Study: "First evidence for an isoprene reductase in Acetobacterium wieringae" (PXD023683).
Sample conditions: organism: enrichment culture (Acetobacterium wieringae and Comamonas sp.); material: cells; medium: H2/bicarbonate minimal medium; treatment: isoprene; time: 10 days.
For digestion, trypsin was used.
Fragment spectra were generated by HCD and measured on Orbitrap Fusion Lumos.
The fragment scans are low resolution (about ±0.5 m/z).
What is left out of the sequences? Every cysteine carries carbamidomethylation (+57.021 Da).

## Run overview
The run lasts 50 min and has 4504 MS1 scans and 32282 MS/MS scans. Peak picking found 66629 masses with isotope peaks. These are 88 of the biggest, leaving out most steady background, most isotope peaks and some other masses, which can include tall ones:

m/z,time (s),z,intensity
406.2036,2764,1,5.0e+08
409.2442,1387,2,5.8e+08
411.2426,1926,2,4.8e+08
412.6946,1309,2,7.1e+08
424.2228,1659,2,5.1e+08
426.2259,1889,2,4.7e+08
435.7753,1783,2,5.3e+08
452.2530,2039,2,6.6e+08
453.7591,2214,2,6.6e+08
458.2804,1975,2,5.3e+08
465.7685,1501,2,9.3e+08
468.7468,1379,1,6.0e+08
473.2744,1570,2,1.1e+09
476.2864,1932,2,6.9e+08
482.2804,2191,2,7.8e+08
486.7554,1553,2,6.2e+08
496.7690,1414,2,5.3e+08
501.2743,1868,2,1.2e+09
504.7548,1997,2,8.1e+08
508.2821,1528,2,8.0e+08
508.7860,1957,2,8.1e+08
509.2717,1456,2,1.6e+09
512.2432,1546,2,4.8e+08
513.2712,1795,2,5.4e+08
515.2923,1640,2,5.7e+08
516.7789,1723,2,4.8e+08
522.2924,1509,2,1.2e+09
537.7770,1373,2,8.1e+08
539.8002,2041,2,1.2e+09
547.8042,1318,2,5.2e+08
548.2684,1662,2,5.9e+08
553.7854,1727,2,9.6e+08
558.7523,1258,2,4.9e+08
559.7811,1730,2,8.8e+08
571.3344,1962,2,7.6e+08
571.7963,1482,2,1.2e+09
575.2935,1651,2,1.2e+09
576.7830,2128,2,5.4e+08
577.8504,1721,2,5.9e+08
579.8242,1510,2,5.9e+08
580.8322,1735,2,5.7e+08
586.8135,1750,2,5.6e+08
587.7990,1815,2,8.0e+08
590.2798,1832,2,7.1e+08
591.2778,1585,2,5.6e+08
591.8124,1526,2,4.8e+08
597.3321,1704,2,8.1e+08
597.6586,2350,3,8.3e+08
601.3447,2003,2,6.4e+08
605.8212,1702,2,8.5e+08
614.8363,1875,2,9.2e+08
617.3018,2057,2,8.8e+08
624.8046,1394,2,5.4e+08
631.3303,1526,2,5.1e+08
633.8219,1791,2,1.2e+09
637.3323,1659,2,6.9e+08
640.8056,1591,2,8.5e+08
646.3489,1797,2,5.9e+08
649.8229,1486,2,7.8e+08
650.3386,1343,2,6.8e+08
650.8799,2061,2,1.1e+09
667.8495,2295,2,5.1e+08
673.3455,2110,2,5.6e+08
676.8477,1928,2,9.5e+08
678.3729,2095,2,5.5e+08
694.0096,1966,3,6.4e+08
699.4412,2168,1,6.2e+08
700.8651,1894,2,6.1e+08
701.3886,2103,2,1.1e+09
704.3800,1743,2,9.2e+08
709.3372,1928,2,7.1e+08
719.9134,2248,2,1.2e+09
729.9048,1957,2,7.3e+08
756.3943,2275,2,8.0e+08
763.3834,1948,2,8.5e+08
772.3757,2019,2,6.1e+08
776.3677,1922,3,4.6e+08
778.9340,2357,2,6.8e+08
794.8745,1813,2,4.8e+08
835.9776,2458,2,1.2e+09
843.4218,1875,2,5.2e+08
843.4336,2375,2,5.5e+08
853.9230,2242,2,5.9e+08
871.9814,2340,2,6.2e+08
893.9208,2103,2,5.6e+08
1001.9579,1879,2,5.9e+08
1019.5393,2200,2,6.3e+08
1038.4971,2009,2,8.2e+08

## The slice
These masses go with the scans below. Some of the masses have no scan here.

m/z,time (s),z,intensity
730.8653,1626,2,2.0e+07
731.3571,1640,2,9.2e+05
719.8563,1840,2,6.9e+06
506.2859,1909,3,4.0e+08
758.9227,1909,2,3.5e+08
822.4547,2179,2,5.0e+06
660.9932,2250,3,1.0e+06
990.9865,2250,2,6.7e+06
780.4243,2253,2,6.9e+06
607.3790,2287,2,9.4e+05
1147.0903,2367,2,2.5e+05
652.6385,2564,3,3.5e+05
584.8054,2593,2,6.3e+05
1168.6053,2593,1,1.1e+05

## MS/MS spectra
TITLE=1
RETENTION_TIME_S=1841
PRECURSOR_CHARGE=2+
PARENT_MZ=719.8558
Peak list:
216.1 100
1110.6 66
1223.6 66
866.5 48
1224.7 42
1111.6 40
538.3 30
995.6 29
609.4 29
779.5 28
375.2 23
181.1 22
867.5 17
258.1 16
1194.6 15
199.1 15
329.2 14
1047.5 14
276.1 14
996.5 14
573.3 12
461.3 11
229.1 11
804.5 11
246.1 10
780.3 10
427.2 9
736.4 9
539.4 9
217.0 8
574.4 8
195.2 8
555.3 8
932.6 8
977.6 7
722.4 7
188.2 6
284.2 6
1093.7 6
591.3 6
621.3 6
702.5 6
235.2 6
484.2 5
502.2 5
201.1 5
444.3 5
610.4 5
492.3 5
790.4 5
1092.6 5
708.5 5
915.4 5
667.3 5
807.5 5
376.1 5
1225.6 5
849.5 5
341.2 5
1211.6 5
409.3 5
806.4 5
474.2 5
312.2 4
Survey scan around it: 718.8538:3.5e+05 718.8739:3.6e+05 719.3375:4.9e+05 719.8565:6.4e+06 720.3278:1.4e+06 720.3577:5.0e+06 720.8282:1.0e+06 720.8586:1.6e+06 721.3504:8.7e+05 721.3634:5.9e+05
Best candidate: SQLDESGIAYVEK
Match probability: 99%
Other contenders: none
Matched peaks:
m/z 188.2: a2
m/z 199.1: b2-NH3
m/z 216.1: b2
m/z 258.1: y2-H2O
m/z 276.1: y2
m/z 312.2: b3-NH3
m/z 329.2: b3
m/z 375.2: y3
m/z 376.1: y3 iso1
m/z 427.2: b4-NH3
m/z 444.3: b4
m/z 538.3: y4
m/z 539.4: y4 iso1
m/z 555.3: b5-H2O
m/z 573.3: b5
m/z 591.3: y5-H2O
m/z 609.4: y5
m/z 610.4: y5 iso1
m/z 722.4: y6
m/z 779.5: y7
m/z 780.3: y7 iso1
m/z 849.5: y8-NH3
m/z 866.5: y8
m/z 867.5: y8 iso1
m/z 977.6: y9-H2O
m/z 995.6: y9
m/z 996.5: y9 iso1
m/z 1047.5: b10-NH3
m/z 1092.6: y10-H2O
m/z 1110.6: y10
m/z 1111.6: y10 iso1
m/z 1223.6: y11
m/z 1224.7: y11 iso1

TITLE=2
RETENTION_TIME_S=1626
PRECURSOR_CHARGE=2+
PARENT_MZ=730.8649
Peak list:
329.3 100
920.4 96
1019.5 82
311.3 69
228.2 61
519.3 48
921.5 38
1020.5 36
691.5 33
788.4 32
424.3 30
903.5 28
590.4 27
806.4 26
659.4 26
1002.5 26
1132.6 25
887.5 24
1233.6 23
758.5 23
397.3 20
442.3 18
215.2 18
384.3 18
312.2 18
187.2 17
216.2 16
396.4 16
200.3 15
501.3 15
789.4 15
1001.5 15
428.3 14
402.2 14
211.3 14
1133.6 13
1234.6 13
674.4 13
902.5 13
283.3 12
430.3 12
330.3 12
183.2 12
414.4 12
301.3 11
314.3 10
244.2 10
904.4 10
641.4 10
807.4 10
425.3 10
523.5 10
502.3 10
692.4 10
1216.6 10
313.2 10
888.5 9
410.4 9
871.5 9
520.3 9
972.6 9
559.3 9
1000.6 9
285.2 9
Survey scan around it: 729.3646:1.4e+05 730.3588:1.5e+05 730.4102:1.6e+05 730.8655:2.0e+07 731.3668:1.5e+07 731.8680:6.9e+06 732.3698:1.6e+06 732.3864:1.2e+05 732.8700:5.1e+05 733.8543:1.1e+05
Best candidate: LNTLVNDTAKEEN
Match probability: 99%
Other contenders: none
Matched peaks:
m/z 200.3: a2
m/z 211.3: b2-NH3
m/z 228.2: b2
m/z 244.2: y2-H2O
m/z 301.3: a3
m/z 311.3: b3-H2O
m/z 329.3: b3
m/z 414.4: a4
m/z 424.3: b4-H2O
m/z 442.3: b4
m/z 501.3: y4-H2O or y9-H2O++
m/z 519.3: y4
m/z 520.3: y4 iso1
m/z 523.5: b5-H2O
m/z 590.4: y5
m/z 674.4: y6-NH3 or y12++
m/z 691.5: y6
m/z 692.4: y6 iso1
m/z 806.4: y7
m/z 807.4: y7 iso1
m/z 871.5: b8
m/z 902.5: y8-H2O
m/z 903.5: y8-NH3
m/z 904.4: y8-NH3 iso1
m/z 920.4: y8
m/z 921.5: y8 iso1
m/z 1001.5: y9-H2O
m/z 1002.5: y9-NH3
m/z 1019.5: y9
m/z 1020.5: y9 iso1
m/z 1132.6: y10
m/z 1133.6: y10 iso1
m/z 1233.6: y11
m/z 1234.6: y11 iso1

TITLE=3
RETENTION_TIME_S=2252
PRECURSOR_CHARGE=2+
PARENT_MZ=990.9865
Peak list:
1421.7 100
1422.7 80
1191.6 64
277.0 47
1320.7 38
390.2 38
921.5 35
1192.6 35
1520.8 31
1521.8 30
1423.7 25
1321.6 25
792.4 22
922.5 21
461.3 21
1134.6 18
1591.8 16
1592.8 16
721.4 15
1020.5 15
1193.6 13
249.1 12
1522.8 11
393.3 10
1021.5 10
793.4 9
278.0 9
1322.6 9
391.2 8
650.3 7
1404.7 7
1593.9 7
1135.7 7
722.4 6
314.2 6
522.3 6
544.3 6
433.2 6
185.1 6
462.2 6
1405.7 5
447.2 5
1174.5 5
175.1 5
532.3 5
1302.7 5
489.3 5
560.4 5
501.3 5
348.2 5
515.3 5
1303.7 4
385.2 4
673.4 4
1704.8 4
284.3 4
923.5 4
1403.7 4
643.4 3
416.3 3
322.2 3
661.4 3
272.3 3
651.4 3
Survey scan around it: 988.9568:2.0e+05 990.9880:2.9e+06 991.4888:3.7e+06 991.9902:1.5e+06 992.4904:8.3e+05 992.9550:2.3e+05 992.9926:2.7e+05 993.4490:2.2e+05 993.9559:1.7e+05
Best candidate: FELAVTEGNVEAAQEAFR
Match probability: 99%
Other contenders: none
Matched peaks:
m/z 175.1: y1
m/z 249.1: a2
m/z 277.0: b2
m/z 322.2: y2
m/z 390.2: b3
m/z 391.2: b3 iso1
m/z 393.3: y3
m/z 433.2: a4
m/z 461.3: b4
m/z 462.2: b4 iso1
m/z 522.3: y4
m/z 532.3: a5
m/z 560.4: b5
m/z 643.4: b6-H2O
m/z 650.3: y5
m/z 651.4: y5 iso1
m/z 661.4: b6
m/z 721.4: y6
m/z 722.4: y6 iso1
m/z 792.4: y7
m/z 793.4: y7 iso1
m/z 921.5: y8
m/z 922.5: y8 iso1
m/z 1020.5: y9
m/z 1021.5: y9 iso1
m/z 1134.6: y10
m/z 1135.7: y10 iso1
m/z 1174.5: y11-NH3
m/z 1191.6: y11
m/z 1192.6: y11 iso1
m/z 1302.7: y12-H2O
m/z 1320.7: y12
m/z 1321.6: y12 iso1
m/z 1403.7: y13-H2O
m/z 1404.7: y13-NH3
m/z 1405.7: y13-NH3 iso1
m/z 1421.7: y13
m/z 1422.7: y13 iso1
m/z 1520.8: y14
m/z 1521.8: y14 iso1
m/z 1591.8: y15
m/z 1592.8: y15 iso1
m/z 1704.8: y16

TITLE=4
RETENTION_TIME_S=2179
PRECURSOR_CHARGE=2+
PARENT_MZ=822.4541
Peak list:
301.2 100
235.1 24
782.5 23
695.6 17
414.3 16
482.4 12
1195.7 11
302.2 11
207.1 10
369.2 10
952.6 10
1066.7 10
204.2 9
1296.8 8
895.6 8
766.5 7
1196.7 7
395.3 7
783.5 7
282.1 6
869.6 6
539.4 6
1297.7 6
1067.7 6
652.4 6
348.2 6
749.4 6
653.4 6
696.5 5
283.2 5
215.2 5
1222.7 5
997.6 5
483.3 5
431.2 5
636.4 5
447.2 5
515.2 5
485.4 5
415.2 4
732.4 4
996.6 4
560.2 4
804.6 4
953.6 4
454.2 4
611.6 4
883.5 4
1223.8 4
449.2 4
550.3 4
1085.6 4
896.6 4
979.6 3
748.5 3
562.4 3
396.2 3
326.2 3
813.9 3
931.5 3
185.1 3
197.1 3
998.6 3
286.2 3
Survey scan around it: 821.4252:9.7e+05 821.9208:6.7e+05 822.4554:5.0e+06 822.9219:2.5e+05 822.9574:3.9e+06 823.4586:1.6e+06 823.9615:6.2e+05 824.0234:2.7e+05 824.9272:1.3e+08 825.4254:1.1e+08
Best candidate: YALTENGISPLAIPGK
Match probability: 99%
Other contenders: none
Matched peaks:
m/z 204.2: y2
m/z 207.1: a2
m/z 235.1: b2
m/z 301.2: y3
m/z 348.2: b3
m/z 414.3: y4
m/z 415.2: y4 iso1
m/z 431.2: b4-H2O
m/z 449.2: b4
m/z 485.4: y5
m/z 550.3: a5
m/z 560.2: b5-H2O
m/z 695.6: y7
m/z 696.5: y7 iso1
m/z 732.4: b7-NH3
m/z 749.4: b7
m/z 782.5: y8
m/z 783.5: y8 iso1
m/z 895.6: y9
m/z 896.6: y9 iso1
m/z 931.5: b9-H2O
m/z 952.6: y10
m/z 953.6: y10 iso1
m/z 1066.7: y11
m/z 1067.7: y11 iso1
m/z 1195.7: y12
m/z 1196.7: y12 iso1
m/z 1296.8: y13
m/z 1297.7: y13 iso1

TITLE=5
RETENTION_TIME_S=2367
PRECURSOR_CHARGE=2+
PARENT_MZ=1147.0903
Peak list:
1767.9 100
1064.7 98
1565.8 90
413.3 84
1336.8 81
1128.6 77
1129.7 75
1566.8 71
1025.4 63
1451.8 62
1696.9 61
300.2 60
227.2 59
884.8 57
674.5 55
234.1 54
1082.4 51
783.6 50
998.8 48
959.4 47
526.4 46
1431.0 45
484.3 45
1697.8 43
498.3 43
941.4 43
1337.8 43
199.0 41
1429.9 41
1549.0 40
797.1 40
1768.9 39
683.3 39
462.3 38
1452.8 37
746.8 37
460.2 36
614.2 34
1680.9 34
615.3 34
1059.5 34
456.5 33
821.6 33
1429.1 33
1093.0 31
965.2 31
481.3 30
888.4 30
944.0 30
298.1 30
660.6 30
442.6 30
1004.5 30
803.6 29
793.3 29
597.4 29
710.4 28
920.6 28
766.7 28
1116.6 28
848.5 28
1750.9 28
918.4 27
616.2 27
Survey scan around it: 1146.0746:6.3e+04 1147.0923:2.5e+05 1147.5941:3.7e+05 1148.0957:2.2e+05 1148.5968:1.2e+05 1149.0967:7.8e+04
Best candidate: ILADLAMNDSNAFKDLVEVSK
Match probability: 99%
Other contenders: none
Matched peaks:
m/z 227.2: b2
m/z 234.1: y2
m/z 413.3: b4
m/z 462.3: y4
m/z 526.4: b5
m/z 597.4: b6
m/z 674.5: y6
m/z 710.4: b7-H2O
m/z 783.6: y14++
m/z 1064.7: y9
m/z 1336.8: y12
m/z 1337.8: y12 iso1
m/z 1451.8: y13
m/z 1452.8: y13 iso1
m/z 1565.8: y14
m/z 1566.8: y14 iso1
m/z 1696.9: y15
m/z 1697.8: y15 iso1
m/z 1750.9: y16-NH3
m/z 1767.9: y16
m/z 1768.9: y16 iso1

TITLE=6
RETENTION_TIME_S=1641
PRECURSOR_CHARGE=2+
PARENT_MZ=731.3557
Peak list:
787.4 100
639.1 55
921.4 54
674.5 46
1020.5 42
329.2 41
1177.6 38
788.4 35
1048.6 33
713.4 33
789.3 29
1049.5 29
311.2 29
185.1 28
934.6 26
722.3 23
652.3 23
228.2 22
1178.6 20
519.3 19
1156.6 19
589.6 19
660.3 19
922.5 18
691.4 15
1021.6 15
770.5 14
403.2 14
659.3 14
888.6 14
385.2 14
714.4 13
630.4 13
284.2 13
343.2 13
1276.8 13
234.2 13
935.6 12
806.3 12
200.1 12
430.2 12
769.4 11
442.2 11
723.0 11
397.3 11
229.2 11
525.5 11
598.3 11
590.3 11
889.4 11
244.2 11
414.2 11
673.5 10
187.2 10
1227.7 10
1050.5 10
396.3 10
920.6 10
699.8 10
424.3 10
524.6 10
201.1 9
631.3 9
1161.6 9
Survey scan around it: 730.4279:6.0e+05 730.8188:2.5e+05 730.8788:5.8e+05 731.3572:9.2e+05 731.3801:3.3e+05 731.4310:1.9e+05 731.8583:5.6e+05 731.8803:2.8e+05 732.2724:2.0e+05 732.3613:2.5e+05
Relative to scan 2, the neutral mass is about 0.98 Da heavier. Shared peaks include that scan's b2, b3, b4, y4, y5, y6 and y7.
Best candidate: LNTLVN[+0.9840]DTAKEEN
Match probability: 99%
Other contenders: none
Matched peaks:
m/z 200.1: a2
m/z 228.2: b2
m/z 311.2: b3-H2O
m/z 329.2: b3
m/z 414.2: a4
m/z 424.3: b4-H2O
m/z 442.2: b4
m/z 519.3: y4
m/z 590.3: y5
m/z 691.4: y6
m/z 722.3: p-H2O++
m/z 806.3: y7
m/z 921.4: y8
m/z 922.5: y8 iso1
m/z 1020.5: y9
m/z 1021.6: y9 iso1

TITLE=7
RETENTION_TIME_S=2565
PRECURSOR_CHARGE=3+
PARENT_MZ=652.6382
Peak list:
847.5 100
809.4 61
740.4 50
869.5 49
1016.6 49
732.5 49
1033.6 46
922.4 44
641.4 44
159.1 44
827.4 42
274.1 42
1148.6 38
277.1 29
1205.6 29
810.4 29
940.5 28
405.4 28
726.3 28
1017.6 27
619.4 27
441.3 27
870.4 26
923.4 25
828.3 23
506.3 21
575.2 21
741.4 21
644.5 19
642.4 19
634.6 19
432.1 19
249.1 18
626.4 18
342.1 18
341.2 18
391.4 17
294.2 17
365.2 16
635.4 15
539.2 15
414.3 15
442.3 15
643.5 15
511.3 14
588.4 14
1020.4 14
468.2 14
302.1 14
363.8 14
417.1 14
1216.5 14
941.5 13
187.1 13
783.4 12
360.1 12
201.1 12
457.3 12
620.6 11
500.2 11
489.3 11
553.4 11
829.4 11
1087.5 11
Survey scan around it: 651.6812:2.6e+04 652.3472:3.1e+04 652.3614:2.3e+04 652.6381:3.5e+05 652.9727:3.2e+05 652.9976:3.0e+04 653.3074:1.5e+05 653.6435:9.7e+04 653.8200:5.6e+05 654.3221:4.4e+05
Best candidate: NDHTEETLFEVAEFFK
Match probability: 99%
Other contenders: none
Matched peaks:
m/z 294.2: y2
m/z 363.8: b6++
m/z 414.3: b7++
m/z 441.3: y3
m/z 468.2: b4
m/z 641.4: y5
m/z 642.4: y5 iso1
m/z 726.3: b6
m/z 740.4: y6
m/z 741.4: y6 iso1
m/z 809.4: b7-H2O
m/z 810.4: b7-H2O iso1
m/z 827.4: b7
m/z 828.3: b7 iso1
m/z 869.5: y7
m/z 870.4: y7 iso1
m/z 922.4: b8-H2O
m/z 923.4: b8-H2O iso1
m/z 940.5: b8
m/z 941.5: b8 iso1
m/z 1016.6: y8
m/z 1017.6: y8 iso1
m/z 1087.5: b9
m/z 1216.5: b10

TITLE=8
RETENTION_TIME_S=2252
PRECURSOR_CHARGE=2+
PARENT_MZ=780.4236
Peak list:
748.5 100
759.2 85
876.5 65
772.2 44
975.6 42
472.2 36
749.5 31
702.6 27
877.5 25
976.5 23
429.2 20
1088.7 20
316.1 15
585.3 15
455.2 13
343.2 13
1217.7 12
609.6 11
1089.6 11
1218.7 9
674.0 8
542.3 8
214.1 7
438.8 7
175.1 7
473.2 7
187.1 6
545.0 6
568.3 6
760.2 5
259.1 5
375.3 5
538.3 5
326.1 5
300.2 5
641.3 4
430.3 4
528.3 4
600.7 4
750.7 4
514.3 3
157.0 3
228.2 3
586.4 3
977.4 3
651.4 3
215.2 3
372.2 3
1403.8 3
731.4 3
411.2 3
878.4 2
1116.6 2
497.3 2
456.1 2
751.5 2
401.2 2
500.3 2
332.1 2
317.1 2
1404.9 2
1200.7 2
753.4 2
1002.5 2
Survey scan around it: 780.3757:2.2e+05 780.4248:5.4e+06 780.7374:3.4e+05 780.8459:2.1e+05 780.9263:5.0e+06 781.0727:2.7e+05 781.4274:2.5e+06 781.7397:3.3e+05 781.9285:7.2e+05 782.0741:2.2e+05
Best candidate: [+43.0058]-LGEELVKPIYAER
Match probability: 90%
Other contenders: none
Matched peaks:
m/z 175.1: y1
m/z 214.1: b2
m/z 326.1: b3-NH3
m/z 343.2: b3
m/z 375.3: y3
m/z 438.8: y7++
m/z 455.2: b8++ or b4-NH3
m/z 472.2: b4
m/z 473.2: b4 iso1
m/z 538.3: y4
m/z 545.0: y9++
m/z 568.3: b5-NH3
m/z 585.3: b5
m/z 586.4: b5 iso1
m/z 609.6: y10++
m/z 651.4: y5
m/z 674.0: y11++
m/z 702.6: y12++
m/z 731.4: y6-NH3
m/z 748.5: y6
m/z 749.5: y6 iso1
m/z 876.5: y7
m/z 877.5: y7 iso1
m/z 975.6: y8
m/z 976.5: y8 iso1
m/z 1088.7: y9
m/z 1089.6: y9 iso1
m/z 1200.7: y10-NH3
m/z 1217.7: y10
m/z 1218.7: y10 iso1
m/z 1403.8: y12
m/z 1404.9: y12 iso1

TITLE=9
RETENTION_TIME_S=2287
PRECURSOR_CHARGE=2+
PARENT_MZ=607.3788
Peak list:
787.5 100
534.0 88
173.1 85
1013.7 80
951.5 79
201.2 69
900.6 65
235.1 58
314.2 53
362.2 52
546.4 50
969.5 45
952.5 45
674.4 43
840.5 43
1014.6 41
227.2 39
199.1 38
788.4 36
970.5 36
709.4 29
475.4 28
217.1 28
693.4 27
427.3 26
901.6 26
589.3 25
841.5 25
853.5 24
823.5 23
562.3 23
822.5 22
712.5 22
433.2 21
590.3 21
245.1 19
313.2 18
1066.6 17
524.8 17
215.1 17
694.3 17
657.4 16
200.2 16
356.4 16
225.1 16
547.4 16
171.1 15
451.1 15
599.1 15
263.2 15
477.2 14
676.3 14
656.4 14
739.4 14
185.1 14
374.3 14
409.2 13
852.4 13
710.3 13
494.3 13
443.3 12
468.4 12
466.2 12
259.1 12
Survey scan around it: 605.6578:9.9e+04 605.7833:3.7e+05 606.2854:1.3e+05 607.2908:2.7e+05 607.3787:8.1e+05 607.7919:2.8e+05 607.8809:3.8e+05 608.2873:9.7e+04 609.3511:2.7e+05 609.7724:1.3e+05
Best candidate: TVLLLQAISQK
Match probability: 99%
Other contenders: none
Matched peaks:
m/z 173.1: a2
m/z 201.2: b2
m/z 314.2: b3
m/z 362.2: y3
m/z 409.2: b4-H2O
m/z 427.3: b4
m/z 475.4: y4
m/z 546.4: y5
m/z 547.4: y5 iso1
m/z 656.4: y6-H2O
m/z 657.4: y6-NH3
m/z 674.4: y6
m/z 739.4: b7
m/z 787.5: y7
m/z 788.4: y7 iso1
m/z 900.6: y8
m/z 901.6: y8 iso1
m/z 1013.7: y9
m/z 1014.6: y9 iso1

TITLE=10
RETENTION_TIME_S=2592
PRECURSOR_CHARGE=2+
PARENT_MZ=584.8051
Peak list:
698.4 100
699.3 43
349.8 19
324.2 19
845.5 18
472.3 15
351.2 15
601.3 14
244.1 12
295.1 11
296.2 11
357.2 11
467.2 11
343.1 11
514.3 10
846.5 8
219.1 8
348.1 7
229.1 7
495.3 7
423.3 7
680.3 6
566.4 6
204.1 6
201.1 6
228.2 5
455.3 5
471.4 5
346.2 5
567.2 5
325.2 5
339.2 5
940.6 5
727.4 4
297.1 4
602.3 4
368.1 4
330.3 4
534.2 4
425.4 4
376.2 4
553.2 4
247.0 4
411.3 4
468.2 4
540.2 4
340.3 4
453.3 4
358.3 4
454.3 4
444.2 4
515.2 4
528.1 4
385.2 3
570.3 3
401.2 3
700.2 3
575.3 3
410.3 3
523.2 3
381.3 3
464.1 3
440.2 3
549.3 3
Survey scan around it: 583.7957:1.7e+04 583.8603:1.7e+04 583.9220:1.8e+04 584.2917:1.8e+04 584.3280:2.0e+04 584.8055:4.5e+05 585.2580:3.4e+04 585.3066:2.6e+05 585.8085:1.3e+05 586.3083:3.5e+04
Best candidate: [-17.0265]-QLVFPSYFGK
Match probability: 95%
Other contenders: none
Matched peaks:
m/z 204.1: y2
m/z 324.2: b3
m/z 349.8: y6++
m/z 351.2: y3
m/z 453.3: b4-H2O
m/z 471.4: b4
m/z 514.3: y4
m/z 515.2: y4 iso1
m/z 601.3: y5
m/z 602.3: y5 iso1
m/z 680.3: y6-H2O
m/z 698.4: y6
m/z 699.3: y6 iso1
m/z 845.5: y7
m/z 846.5: y7 iso1

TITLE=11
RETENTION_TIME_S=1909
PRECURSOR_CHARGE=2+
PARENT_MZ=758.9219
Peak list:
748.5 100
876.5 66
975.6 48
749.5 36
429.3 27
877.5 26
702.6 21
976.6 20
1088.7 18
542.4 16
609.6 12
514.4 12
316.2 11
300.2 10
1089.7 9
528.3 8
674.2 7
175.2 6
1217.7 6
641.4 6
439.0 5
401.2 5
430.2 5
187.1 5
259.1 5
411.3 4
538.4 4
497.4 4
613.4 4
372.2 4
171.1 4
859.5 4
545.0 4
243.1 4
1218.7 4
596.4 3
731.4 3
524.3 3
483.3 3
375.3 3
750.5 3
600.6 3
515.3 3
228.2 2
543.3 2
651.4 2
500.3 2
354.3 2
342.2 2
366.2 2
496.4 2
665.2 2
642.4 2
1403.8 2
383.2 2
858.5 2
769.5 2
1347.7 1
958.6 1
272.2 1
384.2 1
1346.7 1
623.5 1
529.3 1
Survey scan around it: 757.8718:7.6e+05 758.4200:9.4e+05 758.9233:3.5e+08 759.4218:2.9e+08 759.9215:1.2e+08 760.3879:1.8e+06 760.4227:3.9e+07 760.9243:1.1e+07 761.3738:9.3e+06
Relative to scan 8, this peptide measures about 43.00 Da lighter. Shared peaks include that scan's y7, y7++, y8, y9, y9++, y10, y10++ and y12++. Moved by the same mass: that scan's b2 to 171.1, b3 to 300.2, b4 to 429.3, b5 to 542.4.
Best candidate: LGEELVKPIYAER
Match probability: 99%
Other contenders: none
Matched peaks:
m/z 171.1: b2
m/z 175.2: y1
m/z 272.2: a3
m/z 300.2: b3
m/z 375.3: y3
m/z 401.2: a4
m/z 411.3: b4-H2O
m/z 429.3: b4
m/z 430.2: b4 iso1
m/z 439.0: y7++
m/z 514.4: a5
m/z 524.3: b5-H2O
m/z 538.4: y4
m/z 542.4: b5
m/z 543.3: b5 iso1
m/z 545.0: y9++
m/z 609.6: y10++
m/z 613.4: a6
m/z 623.5: b6-H2O
m/z 641.4: b6
m/z 642.4: b6 iso1
m/z 651.4: y5
m/z 702.6: y12++
m/z 731.4: y6-NH3
m/z 748.5: y6
m/z 749.5: y6 iso1
m/z 769.5: b7
m/z 858.5: y7-H2O
m/z 859.5: y7-NH3
m/z 876.5: y7
m/z 877.5: y7 iso1
m/z 958.6: y8-NH3
m/z 975.6: y8
m/z 976.6: y8 iso1
m/z 1088.7: y9
m/z 1089.7: y9 iso1
m/z 1217.7: y10
m/z 1218.7: y10 iso1

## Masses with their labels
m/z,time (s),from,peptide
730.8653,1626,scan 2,LNTLVNDTAKEEN
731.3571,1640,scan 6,LNTLVN[+0.9840]DTAKEEN
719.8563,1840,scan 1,SQLDESGIAYVEK
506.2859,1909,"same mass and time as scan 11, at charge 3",LGEELVKPIYAER
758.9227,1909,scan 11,LGEELVKPIYAER
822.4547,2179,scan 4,YALTENGISPLAIPGK
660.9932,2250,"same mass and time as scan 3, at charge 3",FELAVTEGNVEAAQEAFR
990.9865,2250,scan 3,FELAVTEGNVEAAQEAFR
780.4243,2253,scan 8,[+43.0058]-LGEELVKPIYAER
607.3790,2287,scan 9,TVLLLQAISQK
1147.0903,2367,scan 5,ILADLAMNDSNAFKDLVEVSK
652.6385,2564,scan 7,NDHTEETLFEVAEFFK
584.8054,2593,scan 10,[-17.0265]-QLVFPSYFGK
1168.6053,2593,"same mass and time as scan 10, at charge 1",[-17.0265]-QLVFPSYFGK